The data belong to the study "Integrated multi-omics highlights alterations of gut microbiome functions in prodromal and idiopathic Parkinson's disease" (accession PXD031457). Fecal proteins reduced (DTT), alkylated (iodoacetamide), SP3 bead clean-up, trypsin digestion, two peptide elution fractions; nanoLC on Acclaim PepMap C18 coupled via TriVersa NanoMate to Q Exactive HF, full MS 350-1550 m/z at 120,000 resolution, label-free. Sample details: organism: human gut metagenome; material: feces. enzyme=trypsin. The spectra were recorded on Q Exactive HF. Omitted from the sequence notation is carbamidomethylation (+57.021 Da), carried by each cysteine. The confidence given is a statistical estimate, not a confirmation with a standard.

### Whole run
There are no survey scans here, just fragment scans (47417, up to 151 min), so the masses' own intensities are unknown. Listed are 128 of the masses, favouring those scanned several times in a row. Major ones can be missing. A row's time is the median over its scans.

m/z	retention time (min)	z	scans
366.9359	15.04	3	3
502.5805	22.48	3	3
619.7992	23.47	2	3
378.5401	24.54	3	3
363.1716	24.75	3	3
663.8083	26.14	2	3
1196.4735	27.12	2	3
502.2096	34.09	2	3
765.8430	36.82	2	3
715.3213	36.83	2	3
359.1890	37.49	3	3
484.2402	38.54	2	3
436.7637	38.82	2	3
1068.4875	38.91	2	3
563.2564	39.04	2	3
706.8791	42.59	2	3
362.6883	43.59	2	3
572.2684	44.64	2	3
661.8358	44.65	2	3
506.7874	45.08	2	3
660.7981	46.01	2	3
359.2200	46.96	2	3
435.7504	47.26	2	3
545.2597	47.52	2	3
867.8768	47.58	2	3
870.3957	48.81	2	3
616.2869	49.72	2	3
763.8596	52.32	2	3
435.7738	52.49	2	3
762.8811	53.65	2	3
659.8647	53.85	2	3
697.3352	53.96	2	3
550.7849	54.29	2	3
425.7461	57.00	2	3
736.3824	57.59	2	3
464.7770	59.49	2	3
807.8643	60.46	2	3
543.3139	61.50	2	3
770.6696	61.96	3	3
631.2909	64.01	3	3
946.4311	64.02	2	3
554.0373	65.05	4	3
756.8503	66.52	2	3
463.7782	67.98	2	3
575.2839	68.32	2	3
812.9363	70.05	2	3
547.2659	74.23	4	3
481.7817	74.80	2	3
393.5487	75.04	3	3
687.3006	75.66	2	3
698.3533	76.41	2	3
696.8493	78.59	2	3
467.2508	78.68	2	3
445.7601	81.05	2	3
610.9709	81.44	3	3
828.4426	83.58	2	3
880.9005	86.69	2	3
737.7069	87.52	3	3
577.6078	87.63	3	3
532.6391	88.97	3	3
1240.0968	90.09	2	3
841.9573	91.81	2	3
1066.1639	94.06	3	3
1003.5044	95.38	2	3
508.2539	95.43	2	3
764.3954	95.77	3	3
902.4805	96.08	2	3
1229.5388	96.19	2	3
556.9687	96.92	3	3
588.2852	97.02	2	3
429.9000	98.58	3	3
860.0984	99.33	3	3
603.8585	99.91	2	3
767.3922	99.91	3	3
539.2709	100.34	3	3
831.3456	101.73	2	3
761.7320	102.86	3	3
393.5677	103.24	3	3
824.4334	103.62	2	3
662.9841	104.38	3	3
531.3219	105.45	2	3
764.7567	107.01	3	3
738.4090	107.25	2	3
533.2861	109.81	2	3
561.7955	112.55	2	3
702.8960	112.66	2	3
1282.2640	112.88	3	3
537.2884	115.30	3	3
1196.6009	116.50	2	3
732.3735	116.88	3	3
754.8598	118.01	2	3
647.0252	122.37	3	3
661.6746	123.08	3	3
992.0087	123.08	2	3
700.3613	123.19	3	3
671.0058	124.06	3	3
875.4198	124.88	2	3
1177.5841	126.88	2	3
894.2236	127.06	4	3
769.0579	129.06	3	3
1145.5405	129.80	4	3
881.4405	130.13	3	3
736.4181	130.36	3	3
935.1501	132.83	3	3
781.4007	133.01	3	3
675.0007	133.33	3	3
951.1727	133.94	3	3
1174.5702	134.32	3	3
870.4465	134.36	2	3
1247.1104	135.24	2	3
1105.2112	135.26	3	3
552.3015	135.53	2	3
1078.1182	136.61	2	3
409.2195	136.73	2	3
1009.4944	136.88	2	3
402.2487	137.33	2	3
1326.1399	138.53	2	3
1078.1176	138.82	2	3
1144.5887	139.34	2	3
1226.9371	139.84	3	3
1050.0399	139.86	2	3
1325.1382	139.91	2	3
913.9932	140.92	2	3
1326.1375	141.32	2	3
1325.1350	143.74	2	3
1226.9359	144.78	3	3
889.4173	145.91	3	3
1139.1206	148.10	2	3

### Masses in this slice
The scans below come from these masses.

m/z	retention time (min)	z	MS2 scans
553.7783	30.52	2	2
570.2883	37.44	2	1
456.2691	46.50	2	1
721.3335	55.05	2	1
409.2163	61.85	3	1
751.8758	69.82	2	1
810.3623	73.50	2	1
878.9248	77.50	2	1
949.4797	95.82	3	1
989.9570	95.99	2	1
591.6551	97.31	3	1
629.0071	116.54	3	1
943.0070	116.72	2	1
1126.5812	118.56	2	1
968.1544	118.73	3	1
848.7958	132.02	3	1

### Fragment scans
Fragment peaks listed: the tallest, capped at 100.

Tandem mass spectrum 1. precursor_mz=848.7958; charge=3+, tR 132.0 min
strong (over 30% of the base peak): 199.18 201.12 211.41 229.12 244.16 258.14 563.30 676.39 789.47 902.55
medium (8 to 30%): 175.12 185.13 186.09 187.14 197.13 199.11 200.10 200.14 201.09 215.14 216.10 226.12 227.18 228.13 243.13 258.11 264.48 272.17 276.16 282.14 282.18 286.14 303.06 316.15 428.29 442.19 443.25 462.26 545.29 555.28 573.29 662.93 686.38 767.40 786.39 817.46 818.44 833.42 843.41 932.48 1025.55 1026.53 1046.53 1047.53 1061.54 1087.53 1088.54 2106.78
Peak assignments:
  185.13 internal LA
  187.14 internal TL-28
  197.13 internal TL-18
  199.18 internal LL-28
  200.10 internal AQ
  201.12 a2
  215.14 internal TL
  227.18 internal LL
  229.12 b2
  243.13 internal EL
  258.11 internal QE
  258.14 y2-18
  276.16 y2
  316.15 b3
  442.19 b5-18
  443.25 internal DTLL
  462.26 y4
  545.29 y5-18
  555.28 b6-18
  563.30 y5
  573.29 b6
  676.39 y6
  686.38 b7
  789.47 y7
  902.55 y8
Interpretation: DLSSGLLAQELN[+0.9840]ADTLLILTSVEK - low, 60% or DLSSGLLAQELNADTLLILTSVEK as its M+1 isotope - very low, 15% or DLSSGLLAQ[+0.9840]ELNADTLLILTSVEK - very low, 15%
A deamidated peptide is hard to tell from a heavier isotope of the unmodified one.

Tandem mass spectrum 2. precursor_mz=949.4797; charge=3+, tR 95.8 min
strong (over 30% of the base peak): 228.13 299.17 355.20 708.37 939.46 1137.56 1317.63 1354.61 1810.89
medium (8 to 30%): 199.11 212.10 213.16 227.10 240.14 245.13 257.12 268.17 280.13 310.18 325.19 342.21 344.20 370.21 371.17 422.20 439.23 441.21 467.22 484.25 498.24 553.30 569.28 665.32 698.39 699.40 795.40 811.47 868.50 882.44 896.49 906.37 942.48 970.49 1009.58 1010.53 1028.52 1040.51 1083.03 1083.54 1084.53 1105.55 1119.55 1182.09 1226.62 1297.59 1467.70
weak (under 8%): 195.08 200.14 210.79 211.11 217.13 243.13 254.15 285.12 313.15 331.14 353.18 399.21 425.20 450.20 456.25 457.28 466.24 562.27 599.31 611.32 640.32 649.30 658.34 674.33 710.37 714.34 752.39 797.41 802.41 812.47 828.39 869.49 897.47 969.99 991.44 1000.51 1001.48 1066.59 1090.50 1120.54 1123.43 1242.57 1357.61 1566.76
Peak assignments:
  199.11 internal PT
  200.14 a2
  211.11 b2-17
  212.10 internal NP
  213.16 internal VL
  217.13 internal PF-28
  227.10 internal PE
  228.13 b2
  245.13 internal PF
  257.12 internal NAA
  268.17 internal PLG
  299.17 b3
  310.18 y2
  313.15 internal NPT
  331.14 internal LGC
  344.20 internal PFV
  353.18 b4-17
  355.20 internal PEK
  370.21 b4
  371.17 internal NAAN
  399.21 internal PLGM
  425.20 internal PTPE
  441.21 y3
  456.25 internal TPEK
  466.24 b5-18
  467.22 b5-17
  484.25 b5
  498.24 y4
  553.30 internal PTPEK
  562.27 internal PLGMY
  569.28 y11^2
  599.31 internal PEKPF
  611.32 y5
  649.30 y12^2
  665.32 b7-17
  674.33 internal PFVLGC
  698.39 internal PEKPFV
  708.37 y6
  795.40 y7
  882.44 y8
  939.46 y9
  969.99 y18^2
  970.49 y18^2 isotope
  1040.51 y10
  1083.03 y20^2
  1083.54 y20^2 isotope
  1119.55 y11-18
  1120.54 y11-17
  1137.56 y11
  1182.09 y22^2
  1297.59 y12
  1354.61 y13
  1467.70 y14
  1566.76 y15
  1810.89 y17
Interpretation: INAANPTPEKPFVLGCPTGSSPLGMYK - very high, 99%

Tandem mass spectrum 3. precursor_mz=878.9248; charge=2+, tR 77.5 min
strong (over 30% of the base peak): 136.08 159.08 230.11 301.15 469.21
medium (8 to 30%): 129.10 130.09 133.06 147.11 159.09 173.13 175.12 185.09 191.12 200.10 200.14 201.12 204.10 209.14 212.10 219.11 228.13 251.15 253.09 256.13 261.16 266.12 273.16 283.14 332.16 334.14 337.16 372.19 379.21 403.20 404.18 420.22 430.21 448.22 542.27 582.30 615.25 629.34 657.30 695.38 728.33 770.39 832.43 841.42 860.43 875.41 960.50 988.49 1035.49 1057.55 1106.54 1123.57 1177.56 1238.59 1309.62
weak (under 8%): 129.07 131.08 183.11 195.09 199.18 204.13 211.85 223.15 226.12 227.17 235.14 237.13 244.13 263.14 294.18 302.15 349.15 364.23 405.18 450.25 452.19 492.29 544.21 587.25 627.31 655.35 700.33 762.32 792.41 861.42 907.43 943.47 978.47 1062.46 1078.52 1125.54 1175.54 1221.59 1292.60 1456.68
Peak assignments:
  129.07 internal GA
  131.08 a2
  133.06 y1
  136.08 Imm-Y
  159.08 b2
  191.12 internal AF-28
  195.09 internal HG
  199.18 internal II-28
  200.10 internal GAA
  204.10 y2
  212.10 b3-18
  219.11 internal AF
  223.15 internal HI-28
  227.17 internal II
  230.11 b3
  251.15 internal HI
  266.12 internal GAH
  273.16 a4
  283.14 b4-18
  301.15 b4
  332.16 y4
  334.14 internal FAD
  337.16 internal HGAA
  364.23 internal HII
  379.21 internal GAHI
  405.18 internal AFAD
  420.22 a5
  430.21 b5-18
  448.22 b5
  452.19 y5-17
  469.21 y5
  582.30 y6
  695.38 y7
  832.43 y8
  943.47 y10-17
  960.50 y10
  1062.46 b11
  1106.54 y11-17
  1123.57 y11
  1175.54 b12
  1238.59 y12
  1292.60 y13-17
  1309.62 y13
  1456.68 y14
Interpretation: TGAAFADYGAHIIHGAAN - very high, 99%

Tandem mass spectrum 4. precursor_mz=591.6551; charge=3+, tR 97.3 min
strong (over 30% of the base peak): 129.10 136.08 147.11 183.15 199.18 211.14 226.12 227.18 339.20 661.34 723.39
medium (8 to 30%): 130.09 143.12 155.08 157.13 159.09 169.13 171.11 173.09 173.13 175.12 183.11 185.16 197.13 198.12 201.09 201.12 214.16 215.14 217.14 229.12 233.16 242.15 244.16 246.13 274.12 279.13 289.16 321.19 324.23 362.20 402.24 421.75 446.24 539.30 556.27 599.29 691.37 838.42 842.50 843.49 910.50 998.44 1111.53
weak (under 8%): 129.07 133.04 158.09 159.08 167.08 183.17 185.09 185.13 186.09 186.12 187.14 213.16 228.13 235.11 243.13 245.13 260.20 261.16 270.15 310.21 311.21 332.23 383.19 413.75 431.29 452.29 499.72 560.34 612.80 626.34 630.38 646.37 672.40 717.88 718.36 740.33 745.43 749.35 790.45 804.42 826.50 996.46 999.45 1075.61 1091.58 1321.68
Peak assignments:
  133.04 Imm-C(cam)
  158.09 y1-17
  175.12 y1
  183.15 a2
  211.14 b2
  228.13 internal IGG
  270.15 y5^2
  289.16 y3
  311.21 a3
  321.19 b3-18
  324.23 internal LPI
  339.20 b3
  362.20 y7^2
  402.24 y4
  452.29 b4
  499.72 y9^2
  539.30 y5
  556.27 y10^2
  599.29 internal PIICD
  612.80 y11^2
  626.34 y6
  661.34 y12^2
  717.88 y13^2
  723.39 y7
  838.42 y8
  998.44 y9
  1111.53 y10
  1321.68 y12
Interpretation: IPQLPIICDPSHIGGR - low, 50% or LPQLPIICDPSHIGGR - low, 50%
Leucine and isoleucine cannot be told apart here.

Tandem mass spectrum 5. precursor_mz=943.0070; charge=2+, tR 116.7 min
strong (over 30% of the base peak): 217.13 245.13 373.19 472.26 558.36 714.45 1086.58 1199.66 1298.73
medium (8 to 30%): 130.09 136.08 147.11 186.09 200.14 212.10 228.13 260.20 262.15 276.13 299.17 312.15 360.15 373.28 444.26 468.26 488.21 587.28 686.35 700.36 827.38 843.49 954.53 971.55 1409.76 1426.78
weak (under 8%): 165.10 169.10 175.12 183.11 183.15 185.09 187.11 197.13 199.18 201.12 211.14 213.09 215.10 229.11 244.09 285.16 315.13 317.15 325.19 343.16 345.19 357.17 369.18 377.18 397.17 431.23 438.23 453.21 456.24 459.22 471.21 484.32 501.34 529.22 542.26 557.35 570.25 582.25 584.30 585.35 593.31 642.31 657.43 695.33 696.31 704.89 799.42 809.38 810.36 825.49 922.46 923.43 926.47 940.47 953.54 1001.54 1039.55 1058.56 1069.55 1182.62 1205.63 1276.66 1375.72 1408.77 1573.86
Peak assignments:
  130.09 y1-17
  147.11 y1
  185.09 internal DP-28
  186.09 internal GQ
  187.11 a2
  200.14 internal QV-28
  213.09 internal DP
  215.10 b2
  217.13 internal PF-28
  228.13 internal QV
  244.09 internal DQ
  245.13 internal PF
  260.20 y2
  276.13 internal FQ
  285.16 internal VGQ
  299.17 internal GQL
  312.15 b3
  315.13 internal QEG
  343.16 internal EGVG
  357.17 internal LDQ
  360.15 internal DPF
  373.19 internal PFQ
  373.28 y3
  431.23 a4
  456.24 internal QVLD
  459.22 b4
  472.26 internal PFQV
  484.32 y4-17
  488.21 internal DPFQ
  501.34 y4
  558.36 y5
  570.25 b5-17
  587.28 b5
  657.43 y6
  686.35 b6
  700.36 internal PFQVLD
  704.89 y13-18^2
  714.45 y7
  843.49 y8
  953.54 y9-18
  954.53 y9-17
  971.55 y9
  1069.55 y10-17
  1086.58 y10
  1199.66 y11
  1298.73 y12
  1408.77 y13-18
  1409.76 y13-17
  1426.78 y13
  1573.86 y14
Interpretation: VDPFQVLDQEGVGQLIK - very high, 99%

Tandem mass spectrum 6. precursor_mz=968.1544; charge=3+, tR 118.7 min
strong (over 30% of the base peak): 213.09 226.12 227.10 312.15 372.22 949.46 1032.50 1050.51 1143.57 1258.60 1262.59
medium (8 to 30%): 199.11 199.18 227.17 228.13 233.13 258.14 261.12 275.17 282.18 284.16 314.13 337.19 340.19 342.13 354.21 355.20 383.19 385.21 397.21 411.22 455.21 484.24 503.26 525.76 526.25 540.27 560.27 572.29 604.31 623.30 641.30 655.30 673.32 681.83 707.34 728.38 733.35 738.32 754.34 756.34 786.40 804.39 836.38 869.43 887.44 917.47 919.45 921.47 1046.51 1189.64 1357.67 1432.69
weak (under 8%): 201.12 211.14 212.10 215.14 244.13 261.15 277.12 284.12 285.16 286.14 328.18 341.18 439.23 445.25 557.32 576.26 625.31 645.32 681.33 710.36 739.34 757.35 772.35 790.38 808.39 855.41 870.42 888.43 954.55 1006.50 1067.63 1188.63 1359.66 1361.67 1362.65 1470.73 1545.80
Peak assignments:
  199.11 internal TP
  211.14 internal PI
  213.09 internal PD
  215.14 internal IT
  226.12 internal PQ
  227.10 internal PE
  233.13 a2
  258.14 y2-17
  261.12 b2
  275.17 y2
  277.12 internal FE
  282.18 internal PIA
  286.14 internal DVA
  312.15 internal PDV
  314.13 internal TPD
  328.18 internal IVD
  340.19 internal PEL
  342.13 internal DPE
  354.21 y3-18
  355.20 y3-17
  372.22 y3
  383.19 internal PDVA
  397.21 internal PIAD
  411.22 internal PELA
  445.25 b4
  455.21 internal DPEL
  503.26 y4
  540.27 internal PELAE
  560.27 b5
  572.29 y10^2
  604.31 y5
  673.32 internal PIADFE
  707.34 b6
  733.35 y6
  804.39 y7
  808.39 a7
  836.38 b7
  869.43 y16-18^2
  917.47 y8
  921.47 a8
  949.46 b8
  1032.50 b9-18
  1046.51 y9
  1050.51 b9
  1143.57 y10
  1258.60 y11
  1262.59 b11
  1357.67 y12
  1361.67 b12
  1432.69 b13
  1470.73 y13
  1545.80 b14
Interpretation: YPIADFEITPDVAIVDPELAETMPQK - very high, 98%

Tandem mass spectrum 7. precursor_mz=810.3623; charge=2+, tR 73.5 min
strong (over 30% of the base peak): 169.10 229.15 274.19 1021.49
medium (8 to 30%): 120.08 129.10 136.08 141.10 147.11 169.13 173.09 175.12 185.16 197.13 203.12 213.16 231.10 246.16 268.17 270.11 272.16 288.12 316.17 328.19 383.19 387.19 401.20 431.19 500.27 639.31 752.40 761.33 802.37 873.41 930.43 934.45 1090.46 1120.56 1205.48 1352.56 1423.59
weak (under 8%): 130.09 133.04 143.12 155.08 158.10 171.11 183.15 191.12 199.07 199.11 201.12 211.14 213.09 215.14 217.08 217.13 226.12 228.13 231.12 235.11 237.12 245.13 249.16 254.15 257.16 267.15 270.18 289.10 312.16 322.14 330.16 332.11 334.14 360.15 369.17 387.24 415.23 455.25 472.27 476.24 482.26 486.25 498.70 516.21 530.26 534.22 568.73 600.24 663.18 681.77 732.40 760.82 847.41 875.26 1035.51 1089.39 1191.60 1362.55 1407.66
Peak assignments:
  120.08 Imm-F
  133.04 Imm-C(cam)
  136.08 Imm-Y
  169.13 a2
  175.12 y1
  197.13 b2
  257.16 y2-17
  268.17 b3
  274.19 y2
  289.10 internal CGA
  316.17 internal PAF
  334.14 internal AFD
  387.24 a4
  415.23 b4
  431.19 internal PAFD
  476.24 y4
  530.26 b5
  639.31 y5
  760.82 y13^2
  761.33 y13^2 isotope
  802.37 y6
  873.41 y7
  930.43 y8
  1090.46 y9
  1205.48 y10
  1352.56 y11
  1423.59 y12
Interpretation: VPAFDCGAYYSDVR - very high, 99%

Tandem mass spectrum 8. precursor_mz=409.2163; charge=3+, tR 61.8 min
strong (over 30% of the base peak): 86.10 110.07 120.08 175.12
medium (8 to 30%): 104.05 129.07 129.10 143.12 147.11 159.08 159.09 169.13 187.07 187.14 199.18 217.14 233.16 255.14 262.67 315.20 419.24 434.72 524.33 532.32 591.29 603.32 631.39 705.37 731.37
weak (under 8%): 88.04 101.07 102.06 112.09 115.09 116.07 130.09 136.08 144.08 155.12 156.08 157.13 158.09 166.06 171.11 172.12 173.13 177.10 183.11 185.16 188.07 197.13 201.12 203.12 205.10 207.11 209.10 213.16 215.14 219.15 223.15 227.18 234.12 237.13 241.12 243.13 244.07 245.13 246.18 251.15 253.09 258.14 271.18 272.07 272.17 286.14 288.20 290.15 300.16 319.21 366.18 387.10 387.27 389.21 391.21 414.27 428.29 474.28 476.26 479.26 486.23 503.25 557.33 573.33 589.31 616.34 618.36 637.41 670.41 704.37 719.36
Peak assignments:
  86.10 Imm-L/I
  88.04 Imm-D
  104.05 Imm-M
  110.07 Imm-H
  112.09 Imm-R-17
  158.09 y1-17
  175.12 y1
  217.14 a2
  245.13 b2
  290.15 y2
  366.18 internal LHD
  389.21 y3
  434.72 y7^2
  479.26 internal LLHD
  486.23 y4-17
  503.25 y4
  616.34 y5
  705.37 b6-18
  731.37 y6
Interpretation: MLLHDINVDR - very high, 99%

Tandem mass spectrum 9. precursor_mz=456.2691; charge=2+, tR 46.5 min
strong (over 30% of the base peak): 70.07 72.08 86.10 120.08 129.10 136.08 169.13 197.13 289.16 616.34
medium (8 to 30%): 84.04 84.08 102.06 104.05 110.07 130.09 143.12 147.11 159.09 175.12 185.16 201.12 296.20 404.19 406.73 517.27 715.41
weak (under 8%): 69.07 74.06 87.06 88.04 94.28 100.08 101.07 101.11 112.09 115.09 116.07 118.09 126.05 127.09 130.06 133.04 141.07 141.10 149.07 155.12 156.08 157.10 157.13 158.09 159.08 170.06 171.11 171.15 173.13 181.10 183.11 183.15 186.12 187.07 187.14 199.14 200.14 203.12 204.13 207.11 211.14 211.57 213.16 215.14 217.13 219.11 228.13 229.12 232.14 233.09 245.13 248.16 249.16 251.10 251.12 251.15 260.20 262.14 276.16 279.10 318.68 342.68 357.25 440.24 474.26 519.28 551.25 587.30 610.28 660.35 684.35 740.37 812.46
Peak assignments:
  70.07 Imm-P
  72.08 Imm-V
  86.10 Imm-L/I
  88.04 Imm-D
  112.09 Imm-R-17
  158.09 y1-17
  169.13 a2
  171.15 internal VV-28
  175.12 y1
  185.16 internal VL-28
  197.13 b2
  199.14 internal VV
  201.12 internal LD-28
  213.16 internal VL
  229.12 internal LD
  232.14 y2
  289.16 y3
  296.20 b3
  404.19 y4
  406.73 y8^2
  517.27 y5
  616.34 y6
  715.41 y7
  812.46 y8
Interpretation: VPVVLDGGR - very high, 99%

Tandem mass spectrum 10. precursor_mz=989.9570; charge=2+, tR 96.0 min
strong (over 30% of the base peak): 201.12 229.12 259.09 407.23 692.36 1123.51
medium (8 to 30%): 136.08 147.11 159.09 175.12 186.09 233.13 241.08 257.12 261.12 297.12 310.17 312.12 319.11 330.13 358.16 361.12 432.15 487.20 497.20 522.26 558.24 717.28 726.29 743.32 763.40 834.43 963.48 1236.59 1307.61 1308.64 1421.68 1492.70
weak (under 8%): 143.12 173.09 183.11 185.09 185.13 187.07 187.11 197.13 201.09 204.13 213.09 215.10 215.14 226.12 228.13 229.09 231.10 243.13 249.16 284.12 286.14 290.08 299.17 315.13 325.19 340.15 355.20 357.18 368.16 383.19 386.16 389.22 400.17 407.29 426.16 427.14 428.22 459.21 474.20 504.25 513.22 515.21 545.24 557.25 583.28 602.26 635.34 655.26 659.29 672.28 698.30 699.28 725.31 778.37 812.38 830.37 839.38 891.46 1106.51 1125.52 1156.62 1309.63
Peak assignments:
  136.08 Imm-Y
  147.11 y1
  173.09 internal EA-28
  185.09 internal DP-28
  185.13 internal AI
  186.09 internal AN
  201.09 internal EA
  201.12 a2
  213.09 internal DP
  215.14 internal IE-28
  229.12 b2
  231.10 internal EE-28
  233.13 internal PY-28
  241.08 internal EE-18
  243.13 internal IE
  257.12 internal ANA
  259.09 internal EE
  261.12 internal PY
  286.14 internal GLD
  290.08 internal CE
  297.12 internal EAN-18
  299.17 internal NAI
  310.17 y2
  312.12 internal EEA-18
  315.13 internal EAN
  330.13 internal EEA
  340.15 b3-18
  357.18 internal AGLD
  358.16 b3
  361.12 internal CEA
  383.19 internal GLDP
  386.16 internal EANA
  389.22 y3-18
  407.23 y3
  432.15 internal CEAA
  459.21 a4
  487.20 b4
  504.25 y4-18
  522.26 y4
  558.24 b5
  635.34 y5
  655.26 b6-17
  672.28 b6
  692.36 y6
  725.31 b7-18
  726.29 b7-17
  743.32 b7
  763.40 y7
  834.43 y8
  839.38 b8-17
  963.48 y9
  1123.51 y10
  1236.59 y11
  1421.68 y13
  1492.70 y14
Interpretation: DIEEANAICEAAGLDPYK - very high, 99%

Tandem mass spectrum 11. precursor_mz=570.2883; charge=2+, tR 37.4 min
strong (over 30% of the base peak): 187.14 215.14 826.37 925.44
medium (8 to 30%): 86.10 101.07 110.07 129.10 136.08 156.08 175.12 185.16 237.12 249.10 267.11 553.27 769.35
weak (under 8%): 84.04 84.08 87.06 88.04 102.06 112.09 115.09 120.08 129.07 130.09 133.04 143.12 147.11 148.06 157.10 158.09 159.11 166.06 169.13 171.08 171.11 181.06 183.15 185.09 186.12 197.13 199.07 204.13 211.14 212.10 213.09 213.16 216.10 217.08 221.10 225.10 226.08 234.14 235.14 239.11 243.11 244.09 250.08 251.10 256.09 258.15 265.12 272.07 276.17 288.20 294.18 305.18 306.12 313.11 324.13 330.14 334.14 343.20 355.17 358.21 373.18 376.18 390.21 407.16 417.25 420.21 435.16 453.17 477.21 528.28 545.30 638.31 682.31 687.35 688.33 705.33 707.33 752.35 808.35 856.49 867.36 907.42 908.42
Peak assignments:
  84.04 Imm-E-18
  86.10 Imm-L/I
  87.06 Imm-N
  102.06 Imm-E
  112.09 Imm-R-17
  129.10 internal VG-28
  136.08 Imm-Y
  157.10 internal VG
  158.09 y1-17
  175.12 y1
  185.16 internal LV-28
  187.14 a2
  197.13 b2-18
  199.07 internal SE-18
  213.16 internal LV
  215.14 b2
  216.10 internal NT
  217.08 internal SE
  276.17 y2
  373.18 y3-17
  390.21 y3
  553.27 y4
  682.31 y5
  769.35 y6
  808.35 y7-18
  826.37 y7
  907.42 y8-18
  908.42 y8-17
  925.44 y8
Interpretation: TLVGSEYNTR - very high, 99%

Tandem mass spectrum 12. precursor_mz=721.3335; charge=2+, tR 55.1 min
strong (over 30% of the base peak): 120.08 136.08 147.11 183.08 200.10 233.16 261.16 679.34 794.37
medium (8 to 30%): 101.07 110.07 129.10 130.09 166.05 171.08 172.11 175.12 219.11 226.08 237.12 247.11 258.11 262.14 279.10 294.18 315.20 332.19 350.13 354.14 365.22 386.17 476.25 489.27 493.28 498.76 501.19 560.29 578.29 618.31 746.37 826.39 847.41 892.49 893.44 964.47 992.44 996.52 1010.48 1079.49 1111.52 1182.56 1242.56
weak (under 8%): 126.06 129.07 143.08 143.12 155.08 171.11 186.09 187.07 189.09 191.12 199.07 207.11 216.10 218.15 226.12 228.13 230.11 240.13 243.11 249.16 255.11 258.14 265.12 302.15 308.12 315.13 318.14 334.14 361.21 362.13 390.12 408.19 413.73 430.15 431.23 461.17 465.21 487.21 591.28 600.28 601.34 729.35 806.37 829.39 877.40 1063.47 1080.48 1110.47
Peak assignments:
  101.07 Imm-Q
  120.08 Imm-F
  129.10 y1-18
  130.09 y1-17
  136.08 Imm-Y
  143.12 internal AV-28
  147.11 y1
  171.11 internal AV
  172.11 a2
  183.08 b2-17
  187.07 internal DA
  191.12 internal AF-28
  200.10 b2
  219.11 internal AF
  230.11 internal EQ-28
  258.11 internal EQ
  279.10 internal YD
  294.18 y2
  350.13 internal YDA
  365.22 y3
  386.17 internal GEQA
  430.15 internal DGEQ
  461.17 b4-17
  476.25 y4-17
  493.28 y4
  679.34 y6
  794.37 y7
  893.44 y8
  964.47 y9
  1079.49 y10
  1242.56 y11
Interpretation: AQYDAVDGEQAFK - very high, 99%

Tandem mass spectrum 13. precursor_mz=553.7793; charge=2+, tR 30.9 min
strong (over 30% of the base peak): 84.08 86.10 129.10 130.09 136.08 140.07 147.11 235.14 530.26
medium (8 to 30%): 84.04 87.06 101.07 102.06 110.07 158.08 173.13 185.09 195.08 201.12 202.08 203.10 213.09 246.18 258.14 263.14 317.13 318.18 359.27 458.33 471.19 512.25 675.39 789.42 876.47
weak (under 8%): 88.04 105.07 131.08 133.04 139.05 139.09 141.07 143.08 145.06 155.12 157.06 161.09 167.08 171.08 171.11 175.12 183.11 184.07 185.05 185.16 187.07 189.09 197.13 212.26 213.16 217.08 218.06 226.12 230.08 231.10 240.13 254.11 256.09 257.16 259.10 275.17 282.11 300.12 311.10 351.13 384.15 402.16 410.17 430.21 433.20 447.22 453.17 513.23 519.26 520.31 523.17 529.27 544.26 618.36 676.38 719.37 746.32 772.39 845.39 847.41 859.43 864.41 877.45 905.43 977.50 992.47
Peak assignments:
  84.04 Imm-E-18
  84.08 Imm-K-17
  86.10 Imm-L/I
  87.06 Imm-N
  102.06 a1
  129.10 y1-18
  130.09 y1-17
  133.04 Imm-C(cam)
  147.11 y1
  203.10 a2
  213.09 b2-18
  231.10 b2
  246.18 y2
  259.10 internal SNG
  300.12 b3-18
  317.13 internal GCV
  359.27 y3
  430.21 internal GCVL
  458.33 y4
  471.19 b5-18
  618.36 y5
  675.39 y6
  772.39 y7-17
  789.42 y7
  859.43 y8-17
  876.47 y8
  977.50 y9
Interpretation: ETSNGCVLVK - very high, 99%

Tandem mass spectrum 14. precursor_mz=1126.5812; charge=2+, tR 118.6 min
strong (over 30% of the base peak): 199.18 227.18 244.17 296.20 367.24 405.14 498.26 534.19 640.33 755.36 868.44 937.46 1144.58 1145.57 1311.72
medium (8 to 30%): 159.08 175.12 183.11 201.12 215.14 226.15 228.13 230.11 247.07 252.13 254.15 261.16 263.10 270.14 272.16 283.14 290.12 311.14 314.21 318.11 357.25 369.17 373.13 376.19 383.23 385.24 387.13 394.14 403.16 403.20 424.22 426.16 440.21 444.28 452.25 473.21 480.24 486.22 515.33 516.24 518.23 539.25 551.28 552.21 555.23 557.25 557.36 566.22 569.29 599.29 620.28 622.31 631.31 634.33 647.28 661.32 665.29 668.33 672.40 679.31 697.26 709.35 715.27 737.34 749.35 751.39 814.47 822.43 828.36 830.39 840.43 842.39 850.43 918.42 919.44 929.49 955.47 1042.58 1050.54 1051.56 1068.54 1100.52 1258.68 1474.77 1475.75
Peak assignments:
  199.18 a2
  226.15 y2-18
  227.18 b2
  244.17 y2
  252.13 internal PTA-18
  254.15 internal ISA-18
  270.14 internal PTA
  272.16 internal ISA
  290.12 internal SAM
  296.20 b3-18
  314.21 b3
  318.11 internal AMD
  357.25 y3
  367.24 b4-18
  373.13 internal DAAD
  383.23 internal PTAL
  385.24 b4
  394.14 internal MDF
  403.20 internal ISAM
  405.14 internal SAMD
  426.16 internal DFY
  444.28 y4
  498.26 internal PTALD
  557.36 y5
  569.29 internal PTALDA
  631.31 b6
  672.40 y6
  814.47 y8
  929.49 y9
  1042.58 y10
  1311.72 y13
  1474.77 y14
Interpretation: LISAMDFYPTALDAADISIPK - very high, 99%

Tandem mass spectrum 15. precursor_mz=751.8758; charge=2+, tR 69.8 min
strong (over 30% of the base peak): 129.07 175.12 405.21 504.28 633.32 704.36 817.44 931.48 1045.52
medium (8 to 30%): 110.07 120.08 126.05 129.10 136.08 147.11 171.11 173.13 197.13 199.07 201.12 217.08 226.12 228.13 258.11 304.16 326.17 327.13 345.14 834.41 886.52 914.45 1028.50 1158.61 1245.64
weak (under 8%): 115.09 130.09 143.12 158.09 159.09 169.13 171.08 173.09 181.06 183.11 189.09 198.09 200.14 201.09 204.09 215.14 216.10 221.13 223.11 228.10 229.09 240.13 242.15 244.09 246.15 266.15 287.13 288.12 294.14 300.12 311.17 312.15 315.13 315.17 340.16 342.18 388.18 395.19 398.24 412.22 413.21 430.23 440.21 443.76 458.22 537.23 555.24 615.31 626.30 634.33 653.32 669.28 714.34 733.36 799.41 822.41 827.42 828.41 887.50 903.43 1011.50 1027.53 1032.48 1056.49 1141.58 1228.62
Peak assignments:
  129.07 b2
  158.09 y1-17
  173.09 internal AE-28
  173.13 internal SL-28
  175.12 y1
  183.11 internal SL-18
  189.09 internal ES-28
  199.07 internal ES-18
  200.14 internal LN-28
  201.09 internal AE
  201.12 internal SL
  217.08 internal ES
  228.13 internal LN
  229.09 internal NN
  258.11 b3
  287.13 y2-17
  288.12 internal AES
  304.16 y2
  315.17 internal SLN
  327.13 b4-18
  342.18 internal LNN
  345.14 b4
  388.18 y3-17
  405.21 y3
  430.23 a5
  440.21 b5-18
  458.22 b5
  504.28 y4
  555.24 b6-17
  615.31 y5-18
  633.32 y5
  669.28 b7-17
  704.36 y6
  817.44 y7
  914.45 y8-17
  931.48 y8
  1028.50 y9-17
  1045.52 y9
  1141.58 y10-17
  1158.61 y10
  1228.62 y11-17
  1245.64 y11
Interpretation: GAESLNNLAEVTER - very high, 99%

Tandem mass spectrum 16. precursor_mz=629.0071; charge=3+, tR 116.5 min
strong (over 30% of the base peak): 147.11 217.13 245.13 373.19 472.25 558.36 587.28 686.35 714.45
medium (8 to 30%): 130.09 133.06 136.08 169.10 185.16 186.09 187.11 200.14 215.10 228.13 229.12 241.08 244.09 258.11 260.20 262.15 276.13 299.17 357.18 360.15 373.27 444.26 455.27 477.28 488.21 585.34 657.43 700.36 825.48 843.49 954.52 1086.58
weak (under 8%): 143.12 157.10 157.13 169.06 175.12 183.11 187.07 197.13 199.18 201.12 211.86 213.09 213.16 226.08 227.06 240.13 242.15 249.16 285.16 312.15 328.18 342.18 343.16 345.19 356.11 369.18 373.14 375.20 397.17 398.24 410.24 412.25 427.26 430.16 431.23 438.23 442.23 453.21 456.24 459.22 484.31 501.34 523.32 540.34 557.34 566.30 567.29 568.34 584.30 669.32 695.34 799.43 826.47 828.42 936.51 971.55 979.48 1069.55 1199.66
Same neutral mass as scan 5, at another charge and at about the same time. Recurring here: scan 5's y4, y5, y6, y7, y8, y9, y10 and y11.
Peak assignments:
  130.09 y1-17
  147.11 y1
  187.11 a2
  215.10 b2
  260.20 y2
  285.16 internal VGQ
  299.17 internal GQL
  312.15 b3
  328.18 internal VLD
  342.18 internal GVGQ
  343.16 internal EGVG
  357.18 internal LDQ
  373.14 internal DQE
  373.19 internal PFQ
  375.20 internal FQV
  398.24 internal VGQL
  412.25 internal GQLI
  430.16 internal DQEG
  431.23 a4
  456.24 internal QVLD
  459.22 b4
  472.25 internal PFQV
  477.28 y9-18^2
  484.31 y4-17
  488.21 internal DPFQ
  501.34 y4
  558.36 y5
  587.28 b5
  657.43 y6
  669.32 b6-17
  686.35 b6
  700.36 internal PFQVLD
  714.45 y7
  799.43 b7
  825.48 y8-18
  826.47 y8-17
  843.49 y8
  954.52 y9-17
  971.55 y9
  1069.55 y10-17
  1086.58 y10
  1199.66 y11
Interpretation: VDPFQVLDQEGVGQLIK - very high, 99%

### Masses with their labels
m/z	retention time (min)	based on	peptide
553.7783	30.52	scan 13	ETSNGCVLVK
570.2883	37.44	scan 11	TLVGSEYNTR
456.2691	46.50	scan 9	VPVVLDGGR
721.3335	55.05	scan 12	AQYDAVDGEQAFK
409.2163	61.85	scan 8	MLLHDINVDR
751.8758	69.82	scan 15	GAESLNNLAEVTER
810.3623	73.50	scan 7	VPAFDCGAYYSDVR
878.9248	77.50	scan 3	TGAAFADYGAHIIHGAAN
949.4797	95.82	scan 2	INAANPTPEKPFVLGCPTGSSPLGMYK
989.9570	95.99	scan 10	DIEEANAICEAAGLDPYK
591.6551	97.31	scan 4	IPQLPIICDPSHIGGR (I or L uncertain)
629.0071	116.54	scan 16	VDPFQVLDQEGVGQLIK
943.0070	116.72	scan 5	VDPFQVLDQEGVGQLIK
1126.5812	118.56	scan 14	LISAMDFYPTALDAADISIPK
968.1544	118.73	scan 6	YPIADFEITPDVAIVDPELAETMPQK
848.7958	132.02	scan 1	DLSSGLLAQELN[+0.9840]ADTLLILTSVEK (uncertain)